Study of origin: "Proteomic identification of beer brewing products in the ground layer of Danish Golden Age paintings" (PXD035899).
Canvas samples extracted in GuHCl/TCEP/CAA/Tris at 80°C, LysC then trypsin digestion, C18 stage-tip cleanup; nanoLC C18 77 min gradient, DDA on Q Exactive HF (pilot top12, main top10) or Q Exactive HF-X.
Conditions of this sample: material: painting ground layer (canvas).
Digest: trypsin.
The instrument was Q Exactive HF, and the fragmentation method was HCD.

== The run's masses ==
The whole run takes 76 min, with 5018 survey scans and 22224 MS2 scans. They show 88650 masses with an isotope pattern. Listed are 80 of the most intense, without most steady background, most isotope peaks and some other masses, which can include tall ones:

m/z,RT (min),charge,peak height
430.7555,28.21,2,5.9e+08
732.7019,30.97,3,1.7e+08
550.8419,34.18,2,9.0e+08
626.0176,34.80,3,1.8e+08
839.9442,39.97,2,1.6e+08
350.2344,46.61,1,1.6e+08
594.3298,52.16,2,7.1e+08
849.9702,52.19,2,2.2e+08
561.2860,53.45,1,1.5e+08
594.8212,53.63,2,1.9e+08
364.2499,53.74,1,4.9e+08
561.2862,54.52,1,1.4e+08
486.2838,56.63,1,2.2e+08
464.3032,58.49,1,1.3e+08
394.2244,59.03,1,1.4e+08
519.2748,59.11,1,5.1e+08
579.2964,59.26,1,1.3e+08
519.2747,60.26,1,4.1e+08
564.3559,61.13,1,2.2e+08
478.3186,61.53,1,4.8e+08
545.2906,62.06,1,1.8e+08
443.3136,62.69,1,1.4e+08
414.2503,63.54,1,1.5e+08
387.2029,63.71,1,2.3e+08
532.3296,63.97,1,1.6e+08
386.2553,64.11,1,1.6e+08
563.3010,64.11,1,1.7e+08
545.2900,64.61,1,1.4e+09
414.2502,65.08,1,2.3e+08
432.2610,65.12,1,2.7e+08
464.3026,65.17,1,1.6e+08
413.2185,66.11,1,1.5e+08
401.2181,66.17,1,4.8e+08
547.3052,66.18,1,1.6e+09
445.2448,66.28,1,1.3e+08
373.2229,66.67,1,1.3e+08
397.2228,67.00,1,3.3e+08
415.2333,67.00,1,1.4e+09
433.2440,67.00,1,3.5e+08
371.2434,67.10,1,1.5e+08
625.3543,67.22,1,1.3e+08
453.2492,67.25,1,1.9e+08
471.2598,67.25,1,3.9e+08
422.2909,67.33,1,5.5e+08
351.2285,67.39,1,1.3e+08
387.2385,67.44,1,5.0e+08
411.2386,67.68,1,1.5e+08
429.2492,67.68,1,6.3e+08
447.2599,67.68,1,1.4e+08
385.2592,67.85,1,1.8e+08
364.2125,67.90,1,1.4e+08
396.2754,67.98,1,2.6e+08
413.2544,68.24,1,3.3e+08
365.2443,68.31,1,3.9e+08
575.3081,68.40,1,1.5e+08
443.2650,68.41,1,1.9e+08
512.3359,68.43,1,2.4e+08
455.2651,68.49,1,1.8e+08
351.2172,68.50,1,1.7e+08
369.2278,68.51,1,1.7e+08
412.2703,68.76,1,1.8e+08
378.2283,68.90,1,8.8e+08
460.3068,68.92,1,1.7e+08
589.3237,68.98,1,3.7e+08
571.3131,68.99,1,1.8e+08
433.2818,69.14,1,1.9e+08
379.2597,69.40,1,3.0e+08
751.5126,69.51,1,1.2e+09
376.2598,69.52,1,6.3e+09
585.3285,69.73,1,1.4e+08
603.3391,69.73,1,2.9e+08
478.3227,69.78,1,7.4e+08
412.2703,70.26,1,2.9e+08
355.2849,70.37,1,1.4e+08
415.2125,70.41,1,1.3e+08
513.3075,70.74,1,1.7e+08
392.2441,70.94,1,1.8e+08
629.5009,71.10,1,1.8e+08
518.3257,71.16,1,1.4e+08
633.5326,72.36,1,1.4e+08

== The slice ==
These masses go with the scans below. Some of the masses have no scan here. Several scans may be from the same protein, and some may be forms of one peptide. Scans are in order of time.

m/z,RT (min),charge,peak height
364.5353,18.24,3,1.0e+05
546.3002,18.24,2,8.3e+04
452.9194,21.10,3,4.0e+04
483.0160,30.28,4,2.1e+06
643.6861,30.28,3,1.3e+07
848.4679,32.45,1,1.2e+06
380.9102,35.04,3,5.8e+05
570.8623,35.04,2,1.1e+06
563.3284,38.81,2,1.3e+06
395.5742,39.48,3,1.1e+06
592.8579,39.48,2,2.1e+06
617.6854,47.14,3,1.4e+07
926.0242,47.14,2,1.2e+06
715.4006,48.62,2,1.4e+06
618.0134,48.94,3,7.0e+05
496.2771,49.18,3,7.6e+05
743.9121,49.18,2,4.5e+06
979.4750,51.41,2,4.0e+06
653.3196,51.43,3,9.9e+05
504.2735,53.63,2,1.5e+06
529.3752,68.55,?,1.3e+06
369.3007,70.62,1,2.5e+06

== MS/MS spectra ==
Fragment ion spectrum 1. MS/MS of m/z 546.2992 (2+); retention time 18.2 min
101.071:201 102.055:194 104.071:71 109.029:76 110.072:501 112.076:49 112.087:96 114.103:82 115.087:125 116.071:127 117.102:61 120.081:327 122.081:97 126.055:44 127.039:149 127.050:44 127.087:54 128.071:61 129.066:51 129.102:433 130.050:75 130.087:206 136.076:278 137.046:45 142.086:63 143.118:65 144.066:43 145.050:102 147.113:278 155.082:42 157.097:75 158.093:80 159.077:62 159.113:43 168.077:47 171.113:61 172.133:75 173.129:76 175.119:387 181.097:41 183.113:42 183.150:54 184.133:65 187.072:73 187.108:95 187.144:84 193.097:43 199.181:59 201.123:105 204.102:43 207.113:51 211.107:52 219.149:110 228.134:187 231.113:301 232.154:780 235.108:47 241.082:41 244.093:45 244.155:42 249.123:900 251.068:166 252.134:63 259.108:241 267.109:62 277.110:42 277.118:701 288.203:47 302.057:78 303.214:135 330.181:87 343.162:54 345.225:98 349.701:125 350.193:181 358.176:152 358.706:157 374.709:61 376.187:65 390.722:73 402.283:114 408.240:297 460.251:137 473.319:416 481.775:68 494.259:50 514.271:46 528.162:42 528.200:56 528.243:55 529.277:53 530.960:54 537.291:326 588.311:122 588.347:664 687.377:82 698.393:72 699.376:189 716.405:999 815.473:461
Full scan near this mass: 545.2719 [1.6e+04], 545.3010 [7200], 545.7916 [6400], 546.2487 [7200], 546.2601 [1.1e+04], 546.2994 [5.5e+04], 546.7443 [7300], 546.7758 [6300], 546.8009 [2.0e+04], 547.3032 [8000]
Call: EFVQDAVRK [0.99]
Source protein: Peroxidase (CFC21_024119, A0A9R1EG33, Triticum aestivum)
Ion assignments:
101.071,imm(Q)
102.055,a1
112.087,imm(R-NH3)
120.081,imm(F)
129.102,y1-H2O
130.087,y1-NH3
143.118,AV-CO internal
147.113,y1
159.077,DA-CO internal
171.113,AV internal
187.072,DA internal
228.134,VQ internal
244.093,QD internal
249.123,a2
259.108,b2-H2O
277.118,b2
303.214,y2
343.162,VQD internal
349.701,y6-H2O^2
350.193,y6-NH3^2
358.176,b3-H2O
358.706,y6^2
376.187,b3
402.283,y3
408.240,y7^2
473.319,y4
481.775,y8^2
537.291,parent-H2O^2
588.347,y5
698.393,y6-H2O
699.376,y6-NH3
716.405,y6
815.473,y7

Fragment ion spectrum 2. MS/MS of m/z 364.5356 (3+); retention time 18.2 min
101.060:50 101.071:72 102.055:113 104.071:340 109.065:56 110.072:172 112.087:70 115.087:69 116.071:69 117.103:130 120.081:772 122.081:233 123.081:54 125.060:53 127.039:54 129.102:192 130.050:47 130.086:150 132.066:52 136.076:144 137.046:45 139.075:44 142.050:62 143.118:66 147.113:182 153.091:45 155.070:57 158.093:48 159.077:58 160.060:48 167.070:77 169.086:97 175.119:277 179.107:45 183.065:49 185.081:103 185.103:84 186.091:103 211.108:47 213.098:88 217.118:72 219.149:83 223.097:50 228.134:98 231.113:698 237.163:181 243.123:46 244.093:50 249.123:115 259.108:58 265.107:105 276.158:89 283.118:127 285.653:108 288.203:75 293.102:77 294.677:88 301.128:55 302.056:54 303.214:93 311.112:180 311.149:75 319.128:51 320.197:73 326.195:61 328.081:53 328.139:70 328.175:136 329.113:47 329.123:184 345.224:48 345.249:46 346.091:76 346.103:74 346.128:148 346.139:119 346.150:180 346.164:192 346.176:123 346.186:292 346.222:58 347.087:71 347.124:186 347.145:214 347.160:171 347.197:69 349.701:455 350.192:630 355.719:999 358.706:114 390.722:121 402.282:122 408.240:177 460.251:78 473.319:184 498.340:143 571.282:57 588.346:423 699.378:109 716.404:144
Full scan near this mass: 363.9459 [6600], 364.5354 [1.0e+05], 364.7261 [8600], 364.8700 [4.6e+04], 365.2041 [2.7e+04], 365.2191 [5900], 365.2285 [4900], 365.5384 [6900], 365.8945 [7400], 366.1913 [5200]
The same neutral mass as scan 1, at another charge and at about the same time. Shared peaks include scan 1's y1, y2, y3, y4, y5, y6, y6^2 and y7^2.
Call: EFVQDAVRK [0.99]
Source protein: Peroxidase (CFC21_024119, A0A9R1EG33, Triticum aestivum)
Ion assignments:
101.071,imm(Q)
102.055,a1
112.087,imm(R-NH3)
120.081,imm(F)
129.102,y1-H2O
130.086,y1-NH3
147.113,y1
237.163,y4^2
249.123,a2
259.108,b2-H2O
294.677,y5^2
303.214,y2
349.701,y6-H2O^2
350.192,y6-NH3^2
358.706,y6^2
402.282,y3
408.240,y7^2
473.319,y4
588.346,y5
699.378,y6-NH3
716.404,y6

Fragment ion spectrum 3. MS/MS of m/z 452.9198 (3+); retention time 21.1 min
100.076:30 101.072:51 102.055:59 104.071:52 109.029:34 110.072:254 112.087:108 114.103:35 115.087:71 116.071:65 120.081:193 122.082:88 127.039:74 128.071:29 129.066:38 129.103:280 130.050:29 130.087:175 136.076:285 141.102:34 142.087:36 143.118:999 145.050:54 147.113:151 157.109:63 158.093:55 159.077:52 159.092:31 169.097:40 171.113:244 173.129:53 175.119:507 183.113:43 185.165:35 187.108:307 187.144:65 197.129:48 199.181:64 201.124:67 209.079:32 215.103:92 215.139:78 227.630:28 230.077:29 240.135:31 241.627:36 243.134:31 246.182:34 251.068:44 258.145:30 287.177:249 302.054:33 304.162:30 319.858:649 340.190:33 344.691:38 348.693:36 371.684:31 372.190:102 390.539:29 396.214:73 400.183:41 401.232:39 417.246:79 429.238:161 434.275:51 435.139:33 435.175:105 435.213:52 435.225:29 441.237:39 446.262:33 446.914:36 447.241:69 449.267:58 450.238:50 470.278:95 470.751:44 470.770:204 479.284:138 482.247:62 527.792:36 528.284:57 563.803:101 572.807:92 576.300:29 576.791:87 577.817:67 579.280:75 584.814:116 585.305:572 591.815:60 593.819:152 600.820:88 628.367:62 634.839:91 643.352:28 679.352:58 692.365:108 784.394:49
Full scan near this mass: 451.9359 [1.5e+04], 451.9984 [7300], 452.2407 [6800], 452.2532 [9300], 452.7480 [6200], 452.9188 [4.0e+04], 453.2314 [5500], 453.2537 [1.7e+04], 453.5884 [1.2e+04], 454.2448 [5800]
Call: AVNDIRDRLER [0.99]
Source protein: Peroxidase (CFC21_024119, A0A9R1EG33, Triticum aestivum)
Ion assignments:
102.055,imm(E)
112.087,imm(R-NH3)
143.118,a2
157.109,y1-H2O
158.093,y1-NH3
171.113,b2
175.119,y1
287.177,y4^2
304.162,y2
344.691,y5^2
372.190,a4
396.214,y9^3
400.183,b4
417.246,y3
429.238,y10^3
446.914,parent-H2O^3
447.241,parent-NH3^3
470.278,y7-H2O^2
470.751,b8^2
470.770,y7-NH3^2
479.284,y7^2
527.792,y8-H2O^2
528.284,y8-NH3^2
584.814,y9-H2O^2
585.305,y9-NH3^2
591.815,b10^2
593.819,y9^2
634.839,y10-NH3^2
643.352,y10^2
784.394,b7

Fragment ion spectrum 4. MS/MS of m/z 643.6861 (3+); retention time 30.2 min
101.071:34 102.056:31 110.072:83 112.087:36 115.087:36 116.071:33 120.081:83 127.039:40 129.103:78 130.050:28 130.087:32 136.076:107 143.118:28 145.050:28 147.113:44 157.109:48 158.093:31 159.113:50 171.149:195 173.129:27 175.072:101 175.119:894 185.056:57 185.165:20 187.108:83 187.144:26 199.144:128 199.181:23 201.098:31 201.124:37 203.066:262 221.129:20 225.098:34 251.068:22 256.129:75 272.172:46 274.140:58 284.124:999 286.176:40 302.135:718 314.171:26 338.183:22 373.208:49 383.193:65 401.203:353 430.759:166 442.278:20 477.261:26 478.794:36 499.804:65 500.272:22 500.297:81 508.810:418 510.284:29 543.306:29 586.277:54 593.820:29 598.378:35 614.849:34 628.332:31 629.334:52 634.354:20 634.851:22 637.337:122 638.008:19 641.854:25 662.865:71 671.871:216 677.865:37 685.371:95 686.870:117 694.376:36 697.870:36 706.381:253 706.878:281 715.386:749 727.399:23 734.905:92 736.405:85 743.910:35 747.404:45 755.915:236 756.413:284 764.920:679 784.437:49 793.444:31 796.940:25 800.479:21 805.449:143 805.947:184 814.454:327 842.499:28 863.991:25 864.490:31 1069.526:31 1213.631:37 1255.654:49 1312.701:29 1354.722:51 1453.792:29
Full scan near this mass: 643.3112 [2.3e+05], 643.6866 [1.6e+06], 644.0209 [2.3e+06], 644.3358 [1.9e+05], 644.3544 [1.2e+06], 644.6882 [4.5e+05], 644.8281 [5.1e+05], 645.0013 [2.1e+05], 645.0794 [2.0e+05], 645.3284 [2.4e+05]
Call: DSVVVSGGPDYRVPLGRR [0.98]
Source protein: Peroxidase (CFC21_024119, A0A9R1EG33, Triticum aestivum)
Ion assignments:
112.087,imm(R-NH3)
136.076,imm(Y)
157.109,y1-H2O
158.093,y1-NH3
159.113,SV-CO internal
171.149,VV-CO internal
175.072,a2
175.119,y1
185.056,b2-H2O
187.108,SV internal
199.144,VV internal
203.066,b2
274.140,a3
284.124,b3-H2O
286.176,SVV internal
302.135,b3
373.208,a4
383.193,b4-H2O
401.203,b4
500.272,b5
500.297,y8-NH3^2
508.810,y8^2
543.306,y15^3
598.378,y5
614.849,y10^2
634.354,y11-H2O^2
634.851,y11-NH3^2
638.008,parent-NH3^3
662.865,y12-H2O^2
671.871,y12^2
706.381,y13-H2O^2
706.878,y13-NH3^2
715.386,y13^2
755.915,y14-H2O^2
756.413,y14-NH3^2
764.920,y14^2
805.449,y15-H2O^2
805.947,y15-NH3^2
814.454,y15^2
863.991,y16^2
864.490,y16^2 isotope

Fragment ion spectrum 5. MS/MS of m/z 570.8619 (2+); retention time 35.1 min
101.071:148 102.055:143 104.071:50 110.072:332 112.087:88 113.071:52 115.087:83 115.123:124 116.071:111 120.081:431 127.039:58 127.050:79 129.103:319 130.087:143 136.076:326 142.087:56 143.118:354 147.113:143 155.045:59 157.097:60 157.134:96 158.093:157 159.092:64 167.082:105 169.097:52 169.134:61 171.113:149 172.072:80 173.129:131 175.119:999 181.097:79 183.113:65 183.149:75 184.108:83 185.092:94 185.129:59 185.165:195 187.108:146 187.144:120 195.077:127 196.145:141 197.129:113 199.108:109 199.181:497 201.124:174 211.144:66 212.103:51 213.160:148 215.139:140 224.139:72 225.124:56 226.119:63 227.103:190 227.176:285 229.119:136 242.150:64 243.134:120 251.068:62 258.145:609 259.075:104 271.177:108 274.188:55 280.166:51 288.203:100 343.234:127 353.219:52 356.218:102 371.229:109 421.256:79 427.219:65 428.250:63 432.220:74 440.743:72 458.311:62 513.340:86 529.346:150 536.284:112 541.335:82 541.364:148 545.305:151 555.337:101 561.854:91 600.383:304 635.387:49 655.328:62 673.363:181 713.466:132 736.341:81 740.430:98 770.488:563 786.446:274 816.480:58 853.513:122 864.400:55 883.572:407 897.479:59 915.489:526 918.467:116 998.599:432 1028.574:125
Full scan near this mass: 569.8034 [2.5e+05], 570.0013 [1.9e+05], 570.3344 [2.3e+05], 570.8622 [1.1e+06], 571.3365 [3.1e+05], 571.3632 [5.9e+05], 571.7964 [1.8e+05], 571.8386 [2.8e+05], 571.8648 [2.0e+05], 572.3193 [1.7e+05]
Call: K[+14.0157]DIGLAAGLLR [0.90]
Source protein: Peroxidase (CFC21_024119, A0A9R1EG33, Triticum aestivum)
Ion assignments:
112.087,imm(R-NH3)
115.123,a1
158.093,y1-NH3
175.119,y1
242.150,GLA internal
258.145,b2
271.177,y2-NH3
288.203,y2
343.234,a3
353.219,b3-H2O
371.229,b3
428.250,b4
458.311,y4
513.340,a5
529.346,y5
541.335,b5
561.854,parent-H2O^2
600.383,y6
713.466,y7
740.430,b8
770.488,y8
853.513,b9
883.572,y9
998.599,y10

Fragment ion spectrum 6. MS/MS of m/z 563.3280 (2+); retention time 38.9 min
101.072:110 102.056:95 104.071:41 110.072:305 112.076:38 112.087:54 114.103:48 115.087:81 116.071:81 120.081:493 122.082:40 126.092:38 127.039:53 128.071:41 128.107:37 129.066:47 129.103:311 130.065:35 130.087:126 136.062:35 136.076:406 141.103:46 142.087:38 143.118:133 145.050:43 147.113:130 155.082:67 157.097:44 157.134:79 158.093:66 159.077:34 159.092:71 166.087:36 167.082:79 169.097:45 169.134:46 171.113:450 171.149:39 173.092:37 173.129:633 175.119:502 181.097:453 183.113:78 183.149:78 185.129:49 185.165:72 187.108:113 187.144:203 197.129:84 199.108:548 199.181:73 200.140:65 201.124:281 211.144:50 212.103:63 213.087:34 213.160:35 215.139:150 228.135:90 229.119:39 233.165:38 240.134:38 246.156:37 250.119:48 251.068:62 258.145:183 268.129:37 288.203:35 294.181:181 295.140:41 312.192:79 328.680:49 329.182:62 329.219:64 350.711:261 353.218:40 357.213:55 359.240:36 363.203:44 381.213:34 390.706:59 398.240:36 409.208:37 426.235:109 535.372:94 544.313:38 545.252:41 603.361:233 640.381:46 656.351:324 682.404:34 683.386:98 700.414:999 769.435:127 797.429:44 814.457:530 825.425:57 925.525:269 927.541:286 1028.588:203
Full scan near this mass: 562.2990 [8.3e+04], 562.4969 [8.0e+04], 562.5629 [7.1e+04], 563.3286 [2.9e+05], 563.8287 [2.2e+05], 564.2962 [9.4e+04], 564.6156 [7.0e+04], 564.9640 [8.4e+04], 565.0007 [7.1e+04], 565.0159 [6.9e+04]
Call: PTINPPFLAR [0.99]
Source protein: Peroxidase (CFC21_024119, A0A9R1EG33, Triticum aestivum)
Ion assignments:
112.087,imm(R-NH3)
120.081,imm(F)
157.134,LA-CO internal
158.093,y1-NH3
171.113,a2
175.119,y1
181.097,b2-H2O
185.129,LA internal
187.144,TI-CO internal
197.129,TI-H2O internal
199.108,b2
200.140,IN-CO internal
212.103,NP internal
215.139,TI internal
228.135,IN internal
246.156,y2
294.181,b3-H2O
312.192,b3
329.182,TIN internal
350.711,y6^2
359.240,y3
398.240,a4
409.208,b4-NH3
426.235,b4
603.361,y5
683.386,y6-NH3
700.414,y6
797.429,y7-NH3
814.457,y7
927.541,y8
1028.588,y9

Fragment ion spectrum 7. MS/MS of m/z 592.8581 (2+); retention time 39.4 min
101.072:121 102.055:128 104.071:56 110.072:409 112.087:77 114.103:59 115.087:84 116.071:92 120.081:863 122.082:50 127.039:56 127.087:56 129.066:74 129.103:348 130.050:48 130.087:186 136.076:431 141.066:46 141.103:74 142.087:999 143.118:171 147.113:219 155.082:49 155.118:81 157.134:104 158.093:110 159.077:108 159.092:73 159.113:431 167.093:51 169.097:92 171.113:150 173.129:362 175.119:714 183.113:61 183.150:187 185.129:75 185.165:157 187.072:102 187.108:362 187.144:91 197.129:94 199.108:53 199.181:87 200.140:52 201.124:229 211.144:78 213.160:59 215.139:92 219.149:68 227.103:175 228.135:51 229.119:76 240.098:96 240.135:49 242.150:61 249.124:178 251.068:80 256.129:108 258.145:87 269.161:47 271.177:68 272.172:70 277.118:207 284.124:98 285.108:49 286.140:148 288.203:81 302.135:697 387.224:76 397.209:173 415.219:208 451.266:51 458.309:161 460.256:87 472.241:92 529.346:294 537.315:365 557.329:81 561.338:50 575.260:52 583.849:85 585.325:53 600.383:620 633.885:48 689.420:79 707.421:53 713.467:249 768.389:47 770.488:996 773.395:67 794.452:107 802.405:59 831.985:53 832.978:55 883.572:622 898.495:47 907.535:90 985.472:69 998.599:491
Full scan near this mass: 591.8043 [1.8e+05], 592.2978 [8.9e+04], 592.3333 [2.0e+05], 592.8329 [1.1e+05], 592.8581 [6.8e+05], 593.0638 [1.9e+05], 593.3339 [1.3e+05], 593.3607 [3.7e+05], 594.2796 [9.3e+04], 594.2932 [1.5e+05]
Relative to scan 5, the neutral mass is about 43.99 Da heavier. The peaks in common include scan 5's y2, y4, y5, y6, y7, y8, y9 and y10. Moved by the same mass: scan 5's b2 to 302.135, b3 to 415.219, b4 to 472.241, b5 to 585.325.
Call: K[+58.0055]DIGLAAGLLR [0.75]
Source protein: Peroxidase (CFC21_024119, A0A9R1EG33, Triticum aestivum), if the peptide is right
Ion assignments:
112.087,imm(R-NH3)
158.093,y1-NH3
159.113,a1
175.119,y1
242.150,GLA internal
271.177,y2-NH3
284.124,b2-H2O
285.108,b2-NH3
286.140,DIG internal
288.203,y2
302.135,b2
387.224,a3
397.209,b3-H2O
415.219,b3
458.309,y4
472.241,b4
529.346,y5
557.329,a5
583.849,parent-H2O^2
585.325,b5
600.383,y6
713.467,y7
770.488,y8
883.572,y9
998.599,y10

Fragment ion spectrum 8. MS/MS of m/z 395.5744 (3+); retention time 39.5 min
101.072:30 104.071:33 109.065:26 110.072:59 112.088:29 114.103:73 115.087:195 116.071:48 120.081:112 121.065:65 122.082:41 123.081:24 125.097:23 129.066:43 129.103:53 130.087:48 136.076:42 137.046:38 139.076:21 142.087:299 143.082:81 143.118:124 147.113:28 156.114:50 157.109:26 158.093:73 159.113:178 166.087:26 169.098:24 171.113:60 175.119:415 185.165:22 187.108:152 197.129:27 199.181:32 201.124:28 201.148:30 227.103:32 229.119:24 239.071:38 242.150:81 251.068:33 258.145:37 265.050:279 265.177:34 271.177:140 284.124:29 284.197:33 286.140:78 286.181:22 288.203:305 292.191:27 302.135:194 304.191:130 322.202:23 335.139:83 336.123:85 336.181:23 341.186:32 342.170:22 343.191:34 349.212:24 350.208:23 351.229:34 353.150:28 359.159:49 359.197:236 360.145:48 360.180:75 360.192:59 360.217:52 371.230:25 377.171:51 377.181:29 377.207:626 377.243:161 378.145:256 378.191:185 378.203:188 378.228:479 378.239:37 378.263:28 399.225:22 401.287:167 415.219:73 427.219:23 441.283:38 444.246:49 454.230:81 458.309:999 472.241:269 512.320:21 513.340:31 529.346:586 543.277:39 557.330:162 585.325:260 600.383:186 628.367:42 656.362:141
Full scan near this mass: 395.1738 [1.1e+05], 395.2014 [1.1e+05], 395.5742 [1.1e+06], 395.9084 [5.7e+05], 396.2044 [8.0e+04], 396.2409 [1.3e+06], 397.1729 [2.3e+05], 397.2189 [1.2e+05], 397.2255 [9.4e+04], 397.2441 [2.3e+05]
Compared with scan 5, the neutral mass is about 43.99 Da heavier. The peaks in common include that scan's y1, y2, y4, y5 and y6. Moved by the same mass: that scan's b2 to 302.135, b3 to 415.219, b4 to 472.241, b5 to 585.325.
Call: K[+58.0055]DIGLAAGLLR [0.75]
Source protein: Peroxidase (CFC21_024119, A0A9R1EG33, Triticum aestivum), if the peptide is right
Ion assignments:
101.072,AG-CO internal
112.088,imm(R-NH3)
115.087,AA-CO internal
129.066,AG internal
143.082,AA internal
143.118,IG-CO internal
157.109,y1-H2O
158.093,y1-NH3
159.113,a1
171.113,IG internal
175.119,y1
201.124,DI-CO internal
201.148,y3^2
229.119,DI internal
242.150,GLA internal
265.177,y5^2
271.177,y2-NH3
284.124,b2-H2O
284.197,IGL internal
286.140,DIG internal
288.203,y2
302.135,b2
399.225,DIGL internal
401.287,y3
415.219,b3
441.283,y4-NH3
444.246,a4
454.230,b4-H2O
458.309,y4
472.241,b4
512.320,y5-NH3
529.346,y5
557.330,a5
585.325,b5
600.383,y6
628.367,a6
656.362,b6

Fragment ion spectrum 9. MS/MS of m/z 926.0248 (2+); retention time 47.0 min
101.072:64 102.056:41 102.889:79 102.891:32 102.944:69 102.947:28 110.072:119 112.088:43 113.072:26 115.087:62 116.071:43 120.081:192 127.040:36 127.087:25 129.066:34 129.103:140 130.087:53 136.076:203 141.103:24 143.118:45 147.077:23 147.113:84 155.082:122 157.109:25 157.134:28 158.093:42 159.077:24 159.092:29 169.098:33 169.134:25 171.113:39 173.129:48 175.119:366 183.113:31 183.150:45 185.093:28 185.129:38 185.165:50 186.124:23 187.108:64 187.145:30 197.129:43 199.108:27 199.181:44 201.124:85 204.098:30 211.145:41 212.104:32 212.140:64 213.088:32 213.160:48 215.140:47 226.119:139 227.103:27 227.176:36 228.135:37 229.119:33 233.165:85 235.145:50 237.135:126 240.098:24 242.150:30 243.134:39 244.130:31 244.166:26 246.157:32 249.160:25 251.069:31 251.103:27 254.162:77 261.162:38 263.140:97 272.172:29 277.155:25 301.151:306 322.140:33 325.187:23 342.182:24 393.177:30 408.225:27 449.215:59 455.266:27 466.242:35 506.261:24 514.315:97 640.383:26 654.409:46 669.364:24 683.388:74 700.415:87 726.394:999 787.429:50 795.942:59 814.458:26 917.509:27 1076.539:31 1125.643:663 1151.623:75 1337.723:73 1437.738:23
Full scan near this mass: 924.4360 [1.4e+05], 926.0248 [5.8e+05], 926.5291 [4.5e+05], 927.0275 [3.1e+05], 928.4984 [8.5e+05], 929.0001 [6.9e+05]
Relative to scan 6, this peptide measures about 725.39 Da heavier. Shared peaks include scan 6's y1, y2, y6 and y7. Moved by the same mass: scan 6's b4 to 1151.623 (b10 here).
Call: LFPRPDPTINPPFLAR [0.90]
Source protein: Peroxidase (CFC21_024119, A0A9R1EG33, Triticum aestivum)
Ion assignments:
112.088,imm(R-NH3)
120.081,imm(F)
157.109,y1-H2O
157.134,LA-CO internal
158.093,y1-NH3
171.113,PT-CO internal
175.119,y1
185.093,PD-CO internal
185.129,LA internal
187.145,TI-CO internal
197.129,TI-H2O internal
199.108,PT internal
212.104,NP internal
213.088,PD internal
215.140,TI internal
228.135,IN internal
233.165,a2
246.157,y2
254.162,PR internal
261.162,b2
325.187,INP internal
342.182,PPF internal
455.266,PPFL internal
466.242,PRPD internal
514.315,b4
669.364,y12^2
683.388,y6-NH3
700.415,y6
726.394,b6
787.429,y14-NH3^2
795.942,y14^2
814.458,y7
917.509,parent-NH3^2
1125.643,y10
1151.623,b10
1337.723,y12

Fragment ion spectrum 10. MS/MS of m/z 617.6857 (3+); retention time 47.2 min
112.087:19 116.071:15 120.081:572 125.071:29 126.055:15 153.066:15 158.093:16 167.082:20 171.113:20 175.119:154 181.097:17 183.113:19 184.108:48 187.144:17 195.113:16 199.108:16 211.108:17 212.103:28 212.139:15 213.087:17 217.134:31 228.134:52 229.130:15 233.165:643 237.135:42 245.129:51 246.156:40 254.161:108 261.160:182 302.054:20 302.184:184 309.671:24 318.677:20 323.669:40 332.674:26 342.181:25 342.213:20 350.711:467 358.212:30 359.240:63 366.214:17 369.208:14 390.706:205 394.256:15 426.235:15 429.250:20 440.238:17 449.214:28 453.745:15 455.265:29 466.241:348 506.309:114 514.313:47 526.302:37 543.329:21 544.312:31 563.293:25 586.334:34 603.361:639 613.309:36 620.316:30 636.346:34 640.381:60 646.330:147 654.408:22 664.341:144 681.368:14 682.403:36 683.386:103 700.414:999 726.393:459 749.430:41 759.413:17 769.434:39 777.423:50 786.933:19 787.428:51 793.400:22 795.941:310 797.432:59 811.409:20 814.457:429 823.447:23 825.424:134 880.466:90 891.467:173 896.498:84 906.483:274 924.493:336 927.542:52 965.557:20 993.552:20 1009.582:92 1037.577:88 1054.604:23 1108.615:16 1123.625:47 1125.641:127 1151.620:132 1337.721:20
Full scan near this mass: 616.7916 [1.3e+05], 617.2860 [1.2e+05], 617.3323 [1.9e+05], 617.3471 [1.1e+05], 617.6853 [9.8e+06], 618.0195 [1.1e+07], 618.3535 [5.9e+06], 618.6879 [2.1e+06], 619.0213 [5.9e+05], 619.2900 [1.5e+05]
Same neutral mass as scan 9, in a different charge state and at about the same time. The peaks in common include that scan's b10, y1, y2, y6, y7, y10, y12 and y14^2.
Call: LFPRPDPTINPPFLAR [0.99]
Source protein: Peroxidase (CFC21_024119, A0A9R1EG33, Triticum aestivum)
Ion assignments:
112.087,imm(R-NH3)
120.081,imm(F)
158.093,y1-NH3
171.113,PT-CO internal
175.119,y1
181.097,PT-H2O internal
184.108,NP-CO internal
195.113,PP internal
199.108,PT internal
212.103,NP internal
213.087,PD internal
217.134,FP-CO internal
228.134,IN internal
229.130,y2-NH3
233.165,a2
245.129,FP internal
246.156,y2
254.161,PR internal
261.160,b2
302.184,y5^2
342.181,PPF internal
342.213,y3-NH3
350.711,y6^2
358.212,b3
359.240,y3
426.235,PTIN internal
429.250,PFLA internal
453.745,b8-H2O^2
455.265,PPFL internal
466.241,PRPD internal
506.309,y4
514.313,b4
526.302,PPFLA internal
563.293,PRPDP internal
586.334,y5-NH3
603.361,y5
664.341,PRPDPT internal
683.386,y6-NH3
700.414,y6
726.393,b6
786.933,y14-H2O^2
787.428,y14-NH3^2
795.941,y14^2
797.432,y7-NH3
814.457,y7
823.447,b7
896.498,a8
906.483,b8-H2O
924.493,b8
927.542,y8
1009.582,a9
1037.577,b9
1108.615,y10-NH3
1123.625,a10
1125.641,y10
1151.620,b10
1337.721,y12

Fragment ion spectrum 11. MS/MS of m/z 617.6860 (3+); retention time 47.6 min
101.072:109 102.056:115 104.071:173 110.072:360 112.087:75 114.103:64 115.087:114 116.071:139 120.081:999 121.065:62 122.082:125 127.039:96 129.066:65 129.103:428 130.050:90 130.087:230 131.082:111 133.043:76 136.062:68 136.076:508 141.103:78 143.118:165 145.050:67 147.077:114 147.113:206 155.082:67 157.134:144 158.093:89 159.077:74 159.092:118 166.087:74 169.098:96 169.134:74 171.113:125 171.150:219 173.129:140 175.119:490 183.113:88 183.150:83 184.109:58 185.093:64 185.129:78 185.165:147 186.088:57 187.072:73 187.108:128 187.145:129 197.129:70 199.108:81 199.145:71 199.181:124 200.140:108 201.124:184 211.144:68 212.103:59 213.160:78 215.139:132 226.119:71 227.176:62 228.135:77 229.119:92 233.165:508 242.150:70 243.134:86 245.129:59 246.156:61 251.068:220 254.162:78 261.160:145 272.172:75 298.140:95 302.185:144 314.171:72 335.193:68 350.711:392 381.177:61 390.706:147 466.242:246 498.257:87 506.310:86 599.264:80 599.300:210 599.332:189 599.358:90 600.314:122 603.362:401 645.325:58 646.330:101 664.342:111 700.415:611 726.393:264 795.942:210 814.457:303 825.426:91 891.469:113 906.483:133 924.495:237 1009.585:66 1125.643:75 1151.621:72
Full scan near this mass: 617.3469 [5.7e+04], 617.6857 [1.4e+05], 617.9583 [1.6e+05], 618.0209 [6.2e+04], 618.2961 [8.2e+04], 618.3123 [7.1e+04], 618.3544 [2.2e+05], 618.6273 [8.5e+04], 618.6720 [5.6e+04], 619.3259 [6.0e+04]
Same precursor as scan 10 and at about the same time. Recurring here: scan 10's y4, y5, y5^2, y6, y6^2, y7, y10 and y14^2.
Call: LFPRPDPTINPPFLAR [0.99]
Source protein: Peroxidase (CFC21_024119, A0A9R1EG33, Triticum aestivum)
Ion assignments:
112.087,imm(R-NH3)
120.081,imm(F)
158.093,y1-NH3
175.119,y1
233.165,a2
246.156,y2
261.160,b2
302.185,y5^2
350.711,y6^2
466.242,PRPD internal
506.310,y4
603.362,y5
664.342,PRPDPT internal
700.415,y6
726.393,b6
795.942,y14^2
814.457,y7
906.483,b8-H2O
924.495,b8
1125.643,y10
1151.621,b10

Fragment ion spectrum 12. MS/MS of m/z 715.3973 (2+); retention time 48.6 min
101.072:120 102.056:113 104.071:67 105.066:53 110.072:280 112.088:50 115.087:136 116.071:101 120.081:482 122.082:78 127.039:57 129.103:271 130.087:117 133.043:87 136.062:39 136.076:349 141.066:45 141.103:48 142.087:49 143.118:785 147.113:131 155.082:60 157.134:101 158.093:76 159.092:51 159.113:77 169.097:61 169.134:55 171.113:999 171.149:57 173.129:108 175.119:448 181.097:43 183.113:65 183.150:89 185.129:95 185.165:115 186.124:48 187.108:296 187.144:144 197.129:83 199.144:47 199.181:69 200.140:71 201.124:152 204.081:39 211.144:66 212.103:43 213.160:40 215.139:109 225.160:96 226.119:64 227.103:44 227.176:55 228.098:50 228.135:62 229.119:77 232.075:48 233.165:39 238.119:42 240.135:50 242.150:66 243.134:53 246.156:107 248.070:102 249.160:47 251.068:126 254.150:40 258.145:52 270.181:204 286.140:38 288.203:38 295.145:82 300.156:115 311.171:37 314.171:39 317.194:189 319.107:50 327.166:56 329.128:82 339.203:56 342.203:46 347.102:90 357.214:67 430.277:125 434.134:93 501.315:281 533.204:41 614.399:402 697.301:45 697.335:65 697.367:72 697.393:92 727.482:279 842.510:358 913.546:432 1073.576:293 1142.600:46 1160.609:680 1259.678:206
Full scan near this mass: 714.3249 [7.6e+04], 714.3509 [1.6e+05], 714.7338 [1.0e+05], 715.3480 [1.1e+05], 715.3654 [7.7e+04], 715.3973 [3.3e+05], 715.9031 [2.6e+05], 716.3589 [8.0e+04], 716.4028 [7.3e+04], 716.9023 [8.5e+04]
Call: AVVSC[+57.0215]ADILALAAR [0.99]
Source protein: Peroxidase (CFC21_024119, A0A9R1EG33, Triticum aestivum)
Ion assignments:
112.088,imm(R-NH3)
133.043,imm(C(cam))
143.118,a2
157.134,LA-CO internal
158.093,y1-NH3
159.113,VS-CO internal
169.097,VS-H2O internal
171.113,b2
171.149,VV-CO internal
175.119,y1
185.129,LA internal
187.108,VS internal
199.144,VV internal
199.181,IL-CO internal
201.124,DI-CO internal
204.081,C[+57.0215]A-CO internal
227.176,IL internal
229.119,DI internal
232.075,C[+57.0215]A internal
246.156,y2
248.070,SC[+57.0215] internal
270.181,b3
300.156,ADI internal
317.194,y3
319.107,SC[+57.0215]A internal
339.203,b4-H2O
342.203,DIL internal
347.102,C[+57.0215]AD internal
357.214,b4
430.277,y4
434.134,SC[+57.0215]AD internal
501.315,y5
614.399,y6
727.482,y7
842.510,y8
913.546,y9
1073.576,y10
1142.600,y11-H2O
1160.609,y11
1259.678,y12

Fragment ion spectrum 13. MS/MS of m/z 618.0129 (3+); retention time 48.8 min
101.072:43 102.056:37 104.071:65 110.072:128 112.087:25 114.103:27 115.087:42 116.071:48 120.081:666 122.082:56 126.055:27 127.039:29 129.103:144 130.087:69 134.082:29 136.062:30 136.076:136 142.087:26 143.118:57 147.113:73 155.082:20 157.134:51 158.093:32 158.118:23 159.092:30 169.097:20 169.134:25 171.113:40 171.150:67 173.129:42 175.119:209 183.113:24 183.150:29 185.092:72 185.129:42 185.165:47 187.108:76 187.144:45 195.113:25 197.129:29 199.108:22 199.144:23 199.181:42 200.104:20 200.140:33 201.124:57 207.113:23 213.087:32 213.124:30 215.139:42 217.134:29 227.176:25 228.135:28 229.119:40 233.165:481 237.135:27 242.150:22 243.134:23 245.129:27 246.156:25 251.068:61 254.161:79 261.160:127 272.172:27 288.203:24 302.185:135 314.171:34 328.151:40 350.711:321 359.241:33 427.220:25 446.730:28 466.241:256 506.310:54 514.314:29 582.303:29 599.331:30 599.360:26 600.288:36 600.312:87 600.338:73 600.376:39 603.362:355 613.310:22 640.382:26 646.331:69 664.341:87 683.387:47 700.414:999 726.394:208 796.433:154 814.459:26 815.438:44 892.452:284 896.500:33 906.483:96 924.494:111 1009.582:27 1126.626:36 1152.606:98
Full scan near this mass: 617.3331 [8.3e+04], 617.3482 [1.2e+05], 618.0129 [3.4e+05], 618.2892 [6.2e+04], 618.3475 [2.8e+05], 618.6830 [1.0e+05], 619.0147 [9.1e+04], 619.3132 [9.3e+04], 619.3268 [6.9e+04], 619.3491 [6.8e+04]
Against scan 11, the neutral mass is about 0.98 Da heavier. Recurring here: scan 11's b8, y1, y2, y4, y5, y5^2, y6 and y6^2. Shifted by that mass, divided by the ion's charge: that scan's b10 to 1152.606, y7 to 815.438, y10 to 1126.626, y14^2 to 796.433.
Call: LFPRPDPTIN[+0.9840]PPFLAR [0.98]
Source protein: Peroxidase (CFC21_024119, A0A9R1EG33, Triticum aestivum)
Ion assignments:
112.087,imm(R-NH3)
120.081,imm(F)
157.134,LA-CO internal
158.093,y1-NH3
171.113,PT-CO internal
175.119,y1
185.092,PD-CO internal
185.129,LA internal
187.144,TI-CO internal
195.113,PP internal
197.129,TI-H2O internal
199.108,PT internal
201.124,IN[+0.9840]-CO internal
213.087,PD internal
215.139,TI internal
217.134,FP-CO internal
229.119,IN[+0.9840] internal
233.165,a2
245.129,FP internal
246.156,y2
254.161,PR internal
261.160,b2
302.185,y5^2
350.711,y6^2
359.241,y3
427.220,DPTI internal
466.241,PRPD internal
506.310,y4
514.314,b4
603.362,y5
664.341,PRPDPT internal
683.387,y6-NH3
700.414,y6
726.394,b6
796.433,y14^2
815.438,y7
896.500,a8
906.483,b8-H2O
924.494,b8
1126.626,y10
1152.606,b10

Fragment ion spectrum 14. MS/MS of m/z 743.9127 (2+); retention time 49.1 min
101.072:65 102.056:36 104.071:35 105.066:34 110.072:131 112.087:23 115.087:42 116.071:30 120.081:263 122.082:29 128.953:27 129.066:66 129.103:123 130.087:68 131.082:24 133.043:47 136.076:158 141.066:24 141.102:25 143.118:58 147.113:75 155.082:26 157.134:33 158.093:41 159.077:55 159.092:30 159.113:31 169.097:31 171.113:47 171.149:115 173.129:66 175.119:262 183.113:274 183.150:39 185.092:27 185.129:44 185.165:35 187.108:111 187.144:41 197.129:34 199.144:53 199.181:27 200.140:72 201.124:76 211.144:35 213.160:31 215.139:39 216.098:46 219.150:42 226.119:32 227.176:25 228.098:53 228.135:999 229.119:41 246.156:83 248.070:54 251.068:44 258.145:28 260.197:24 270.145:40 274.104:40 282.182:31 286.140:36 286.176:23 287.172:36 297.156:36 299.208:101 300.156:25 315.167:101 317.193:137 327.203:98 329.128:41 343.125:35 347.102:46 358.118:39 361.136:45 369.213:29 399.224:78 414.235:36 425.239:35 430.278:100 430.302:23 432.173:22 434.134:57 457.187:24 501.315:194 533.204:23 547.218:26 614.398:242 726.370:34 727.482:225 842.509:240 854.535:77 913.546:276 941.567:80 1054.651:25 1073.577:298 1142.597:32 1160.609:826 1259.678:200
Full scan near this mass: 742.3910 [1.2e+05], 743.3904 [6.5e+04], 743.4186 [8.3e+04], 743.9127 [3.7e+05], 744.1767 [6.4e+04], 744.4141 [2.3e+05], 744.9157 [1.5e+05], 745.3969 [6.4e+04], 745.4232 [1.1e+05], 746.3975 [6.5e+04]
Relative to scan 12, the neutral mass is about 57.03 Da heavier. The peaks in common include that scan's y5, y6, y7, y8, y9, y10, y11 and y12. Shifted by that mass: scan 12's b3 to 327.203 (b4 here), b4 to 414.235 (b5 here).
Call: GAVVSC[+57.0215]ADILALAAR [0.99]
Source protein: Peroxidase (CFC21_024119, A0A9R1EG33, Triticum aestivum)
Ion assignments:
101.072,a2
112.087,imm(R-NH3)
129.066,b2
133.043,imm(C(cam))
143.118,AV-CO internal
157.134,LA-CO internal
158.093,y1-NH3
159.113,VS-CO internal
169.097,VS-H2O internal
171.113,AV internal
171.149,VV-CO internal
175.119,y1
185.129,LA internal
187.108,VS internal
199.144,VV internal
199.181,IL-CO internal
200.140,a3
201.124,DI-CO internal
227.176,IL internal
228.135,b3
229.119,DI internal
246.156,y2
248.070,SC[+57.0215] internal
286.176,VVS internal
299.208,a4
300.156,ADI internal
317.193,y3
327.203,b4
347.102,C[+57.0215]AD internal
414.235,b5
430.278,y4
434.134,SC[+57.0215]AD internal
501.315,y5
614.398,y6
727.482,y7
842.509,y8
913.546,y9
1073.577,y10
1142.597,y11-H2O
1160.609,y11
1259.678,y12

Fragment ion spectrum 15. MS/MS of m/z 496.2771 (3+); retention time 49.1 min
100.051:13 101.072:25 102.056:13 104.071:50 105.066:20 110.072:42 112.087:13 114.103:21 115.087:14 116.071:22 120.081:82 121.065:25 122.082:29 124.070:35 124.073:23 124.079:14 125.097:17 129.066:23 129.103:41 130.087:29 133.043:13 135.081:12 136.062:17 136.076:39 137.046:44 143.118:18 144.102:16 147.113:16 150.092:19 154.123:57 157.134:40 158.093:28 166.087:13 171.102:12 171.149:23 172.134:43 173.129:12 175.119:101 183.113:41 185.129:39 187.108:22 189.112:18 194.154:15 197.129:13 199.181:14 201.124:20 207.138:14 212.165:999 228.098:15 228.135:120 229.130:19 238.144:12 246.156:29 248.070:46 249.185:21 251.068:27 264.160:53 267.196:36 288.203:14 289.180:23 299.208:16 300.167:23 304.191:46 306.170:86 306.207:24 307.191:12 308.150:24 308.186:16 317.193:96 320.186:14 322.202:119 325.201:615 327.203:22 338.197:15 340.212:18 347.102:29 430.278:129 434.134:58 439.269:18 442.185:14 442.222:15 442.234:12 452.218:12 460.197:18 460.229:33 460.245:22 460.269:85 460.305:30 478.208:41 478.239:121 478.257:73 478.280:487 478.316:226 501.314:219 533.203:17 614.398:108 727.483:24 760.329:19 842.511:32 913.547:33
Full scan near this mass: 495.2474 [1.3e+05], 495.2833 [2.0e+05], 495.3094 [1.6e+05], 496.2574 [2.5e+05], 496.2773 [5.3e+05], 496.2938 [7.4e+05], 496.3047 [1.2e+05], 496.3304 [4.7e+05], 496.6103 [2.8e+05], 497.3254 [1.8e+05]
Same neutral mass as scan 14, at another charge and at about the same time. The peaks in common include scan 14's y2, y3, y4, y5, y6, y7, y8 and y9.
Call: GAVVSC[+57.0215]ADILALAAR [0.99]
Source protein: Peroxidase (CFC21_024119, A0A9R1EG33, Triticum aestivum)
Ion assignments:
101.072,a2
112.087,imm(R-NH3)
129.066,b2
133.043,imm(C(cam))
158.093,y1-NH3
175.119,y1
228.135,b3
229.130,y2-NH3
246.156,y2
299.208,a4
300.167,y3-NH3
317.193,y3
327.203,b4
430.278,y4
501.314,y5
614.398,y6
727.483,y7
760.329,b8
842.511,y8
913.547,y9

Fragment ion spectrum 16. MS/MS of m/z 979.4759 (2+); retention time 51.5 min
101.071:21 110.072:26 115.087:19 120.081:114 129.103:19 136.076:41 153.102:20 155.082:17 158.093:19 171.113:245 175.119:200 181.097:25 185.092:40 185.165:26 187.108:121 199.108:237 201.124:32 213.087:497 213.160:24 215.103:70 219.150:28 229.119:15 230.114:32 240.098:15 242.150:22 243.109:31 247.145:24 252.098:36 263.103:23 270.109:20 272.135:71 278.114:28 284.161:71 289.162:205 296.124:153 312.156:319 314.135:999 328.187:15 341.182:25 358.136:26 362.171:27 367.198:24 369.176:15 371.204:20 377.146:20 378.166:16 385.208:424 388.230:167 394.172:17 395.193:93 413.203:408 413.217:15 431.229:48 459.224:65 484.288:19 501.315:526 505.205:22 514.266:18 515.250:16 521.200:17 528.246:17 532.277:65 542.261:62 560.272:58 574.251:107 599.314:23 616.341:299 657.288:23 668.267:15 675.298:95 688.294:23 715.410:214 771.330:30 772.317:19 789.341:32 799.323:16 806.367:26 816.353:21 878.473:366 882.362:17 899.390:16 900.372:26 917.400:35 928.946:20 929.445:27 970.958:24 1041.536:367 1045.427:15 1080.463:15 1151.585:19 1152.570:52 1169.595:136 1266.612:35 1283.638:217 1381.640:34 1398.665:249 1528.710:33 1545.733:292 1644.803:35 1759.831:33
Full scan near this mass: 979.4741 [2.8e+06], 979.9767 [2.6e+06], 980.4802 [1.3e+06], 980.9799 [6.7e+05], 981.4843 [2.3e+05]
Call: TPDVFDNQYYVDLVNR [0.99]
Source protein: Peroxidase (CFC21_024119, A0A9R1EG33, Triticum aestivum)
Ion assignments:
101.071,imm(Q)
120.081,imm(F)
136.076,imm(Y)
158.093,y1-NH3
171.113,a2
175.119,y1
181.097,b2-H2O
185.092,PD-CO internal
185.165,LV-CO internal
187.108,DV-CO internal
199.108,b2
201.124,DL-CO internal
213.087,PD internal
213.160,LV internal
215.103,DV internal
219.150,VF-CO internal
229.119,DL internal
243.109,NQ internal
247.145,VF internal
263.103,FD internal
272.135,y2-NH3
289.162,y2
296.124,b3-H2O
312.156,PDV internal
314.135,b3
328.187,VDL internal
358.136,DNQ internal
362.171,DVF internal
371.204,y3-NH3
377.146,FDN internal
378.166,YVD internal
385.208,a4
388.230,y3
395.193,b4-H2O
413.203,b4
459.224,PDVF internal
484.288,y4-NH3
501.315,y4
505.205,FDNQ internal
521.200,DNQY internal
532.277,a5
542.261,b5-H2O
560.272,b5
574.251,PDVFD internal
599.314,y5-NH3
616.341,y5
657.288,b6-H2O
675.298,b6
688.294,PDVFDN internal
715.410,y6
771.330,b7-H2O
772.317,b7-NH3
789.341,b7
878.473,y7
899.390,b8-H2O
900.372,b8-NH3
917.400,b8
928.946,y15^2
929.445,y15^2 isotope
970.958,parent-NH3^2
1041.536,y8
1080.463,b9
1151.585,y9-H2O
1152.570,y9-NH3
1169.595,y9
1266.612,y10-NH3
1283.638,y10
1381.640,y11-NH3
1398.665,y11
1528.710,y12-NH3
1545.733,y12
1644.803,y13
1759.831,y14

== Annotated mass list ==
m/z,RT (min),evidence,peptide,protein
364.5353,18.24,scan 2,EFVQDAVRK,Peroxidase (A0A9R1EG33)
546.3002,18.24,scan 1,EFVQDAVRK,Peroxidase (A0A9R1EG33)
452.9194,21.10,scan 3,AVNDIRDRLER,Peroxidase (A0A9R1EG33)
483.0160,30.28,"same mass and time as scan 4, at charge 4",DSVVVSGGPDYRVPLGRR,Peroxidase (A0A9R1EG33)
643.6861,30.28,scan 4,DSVVVSGGPDYRVPLGRR,Peroxidase (A0A9R1EG33)
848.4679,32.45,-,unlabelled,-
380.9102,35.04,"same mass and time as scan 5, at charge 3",K[+14.0157]DIGLAAGLLR,Peroxidase (A0A9R1EG33)
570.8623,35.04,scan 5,K[+14.0157]DIGLAAGLLR,Peroxidase (A0A9R1EG33)
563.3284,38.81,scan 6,PTINPPFLAR,Peroxidase (A0A9R1EG33)
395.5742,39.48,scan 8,K[+58.0055]DIGLAAGLLR (uncertain),"Peroxidase (A0A9R1EG33), if the peptide is right"
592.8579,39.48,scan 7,K[+58.0055]DIGLAAGLLR (uncertain),"Peroxidase (A0A9R1EG33), if the peptide is right"
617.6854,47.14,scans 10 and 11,LFPRPDPTINPPFLAR,Peroxidase (A0A9R1EG33)
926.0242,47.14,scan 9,LFPRPDPTINPPFLAR,Peroxidase (A0A9R1EG33)
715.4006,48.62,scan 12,AVVSC[+57.0215]ADILALAAR,Peroxidase (A0A9R1EG33)
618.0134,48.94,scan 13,LFPRPDPTIN[+0.9840]PPFLAR,Peroxidase (A0A9R1EG33)
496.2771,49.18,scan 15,GAVVSC[+57.0215]ADILALAAR,Peroxidase (A0A9R1EG33)
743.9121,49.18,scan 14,GAVVSC[+57.0215]ADILALAAR,Peroxidase (A0A9R1EG33)
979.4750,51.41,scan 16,TPDVFDNQYYVDLVNR,Peroxidase (A0A9R1EG33)
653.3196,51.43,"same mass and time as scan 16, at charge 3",TPDVFDNQYYVDLVNR,Peroxidase (A0A9R1EG33)
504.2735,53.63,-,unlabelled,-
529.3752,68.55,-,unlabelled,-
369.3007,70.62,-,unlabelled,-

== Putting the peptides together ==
- Scans 1, 2, 3, 4, 5, 6, 9, 10, 11, 12, 13, 14, 15 and 16: 9 peptides of Peroxidase (CFC21_024119, A0A9R1EG33, Triticum aestivum). These scans cover residues 57-75, 117-127, 131-163, 223-238 and 258-273 of its 362 residues. Scans 7 and 8 may belong here too.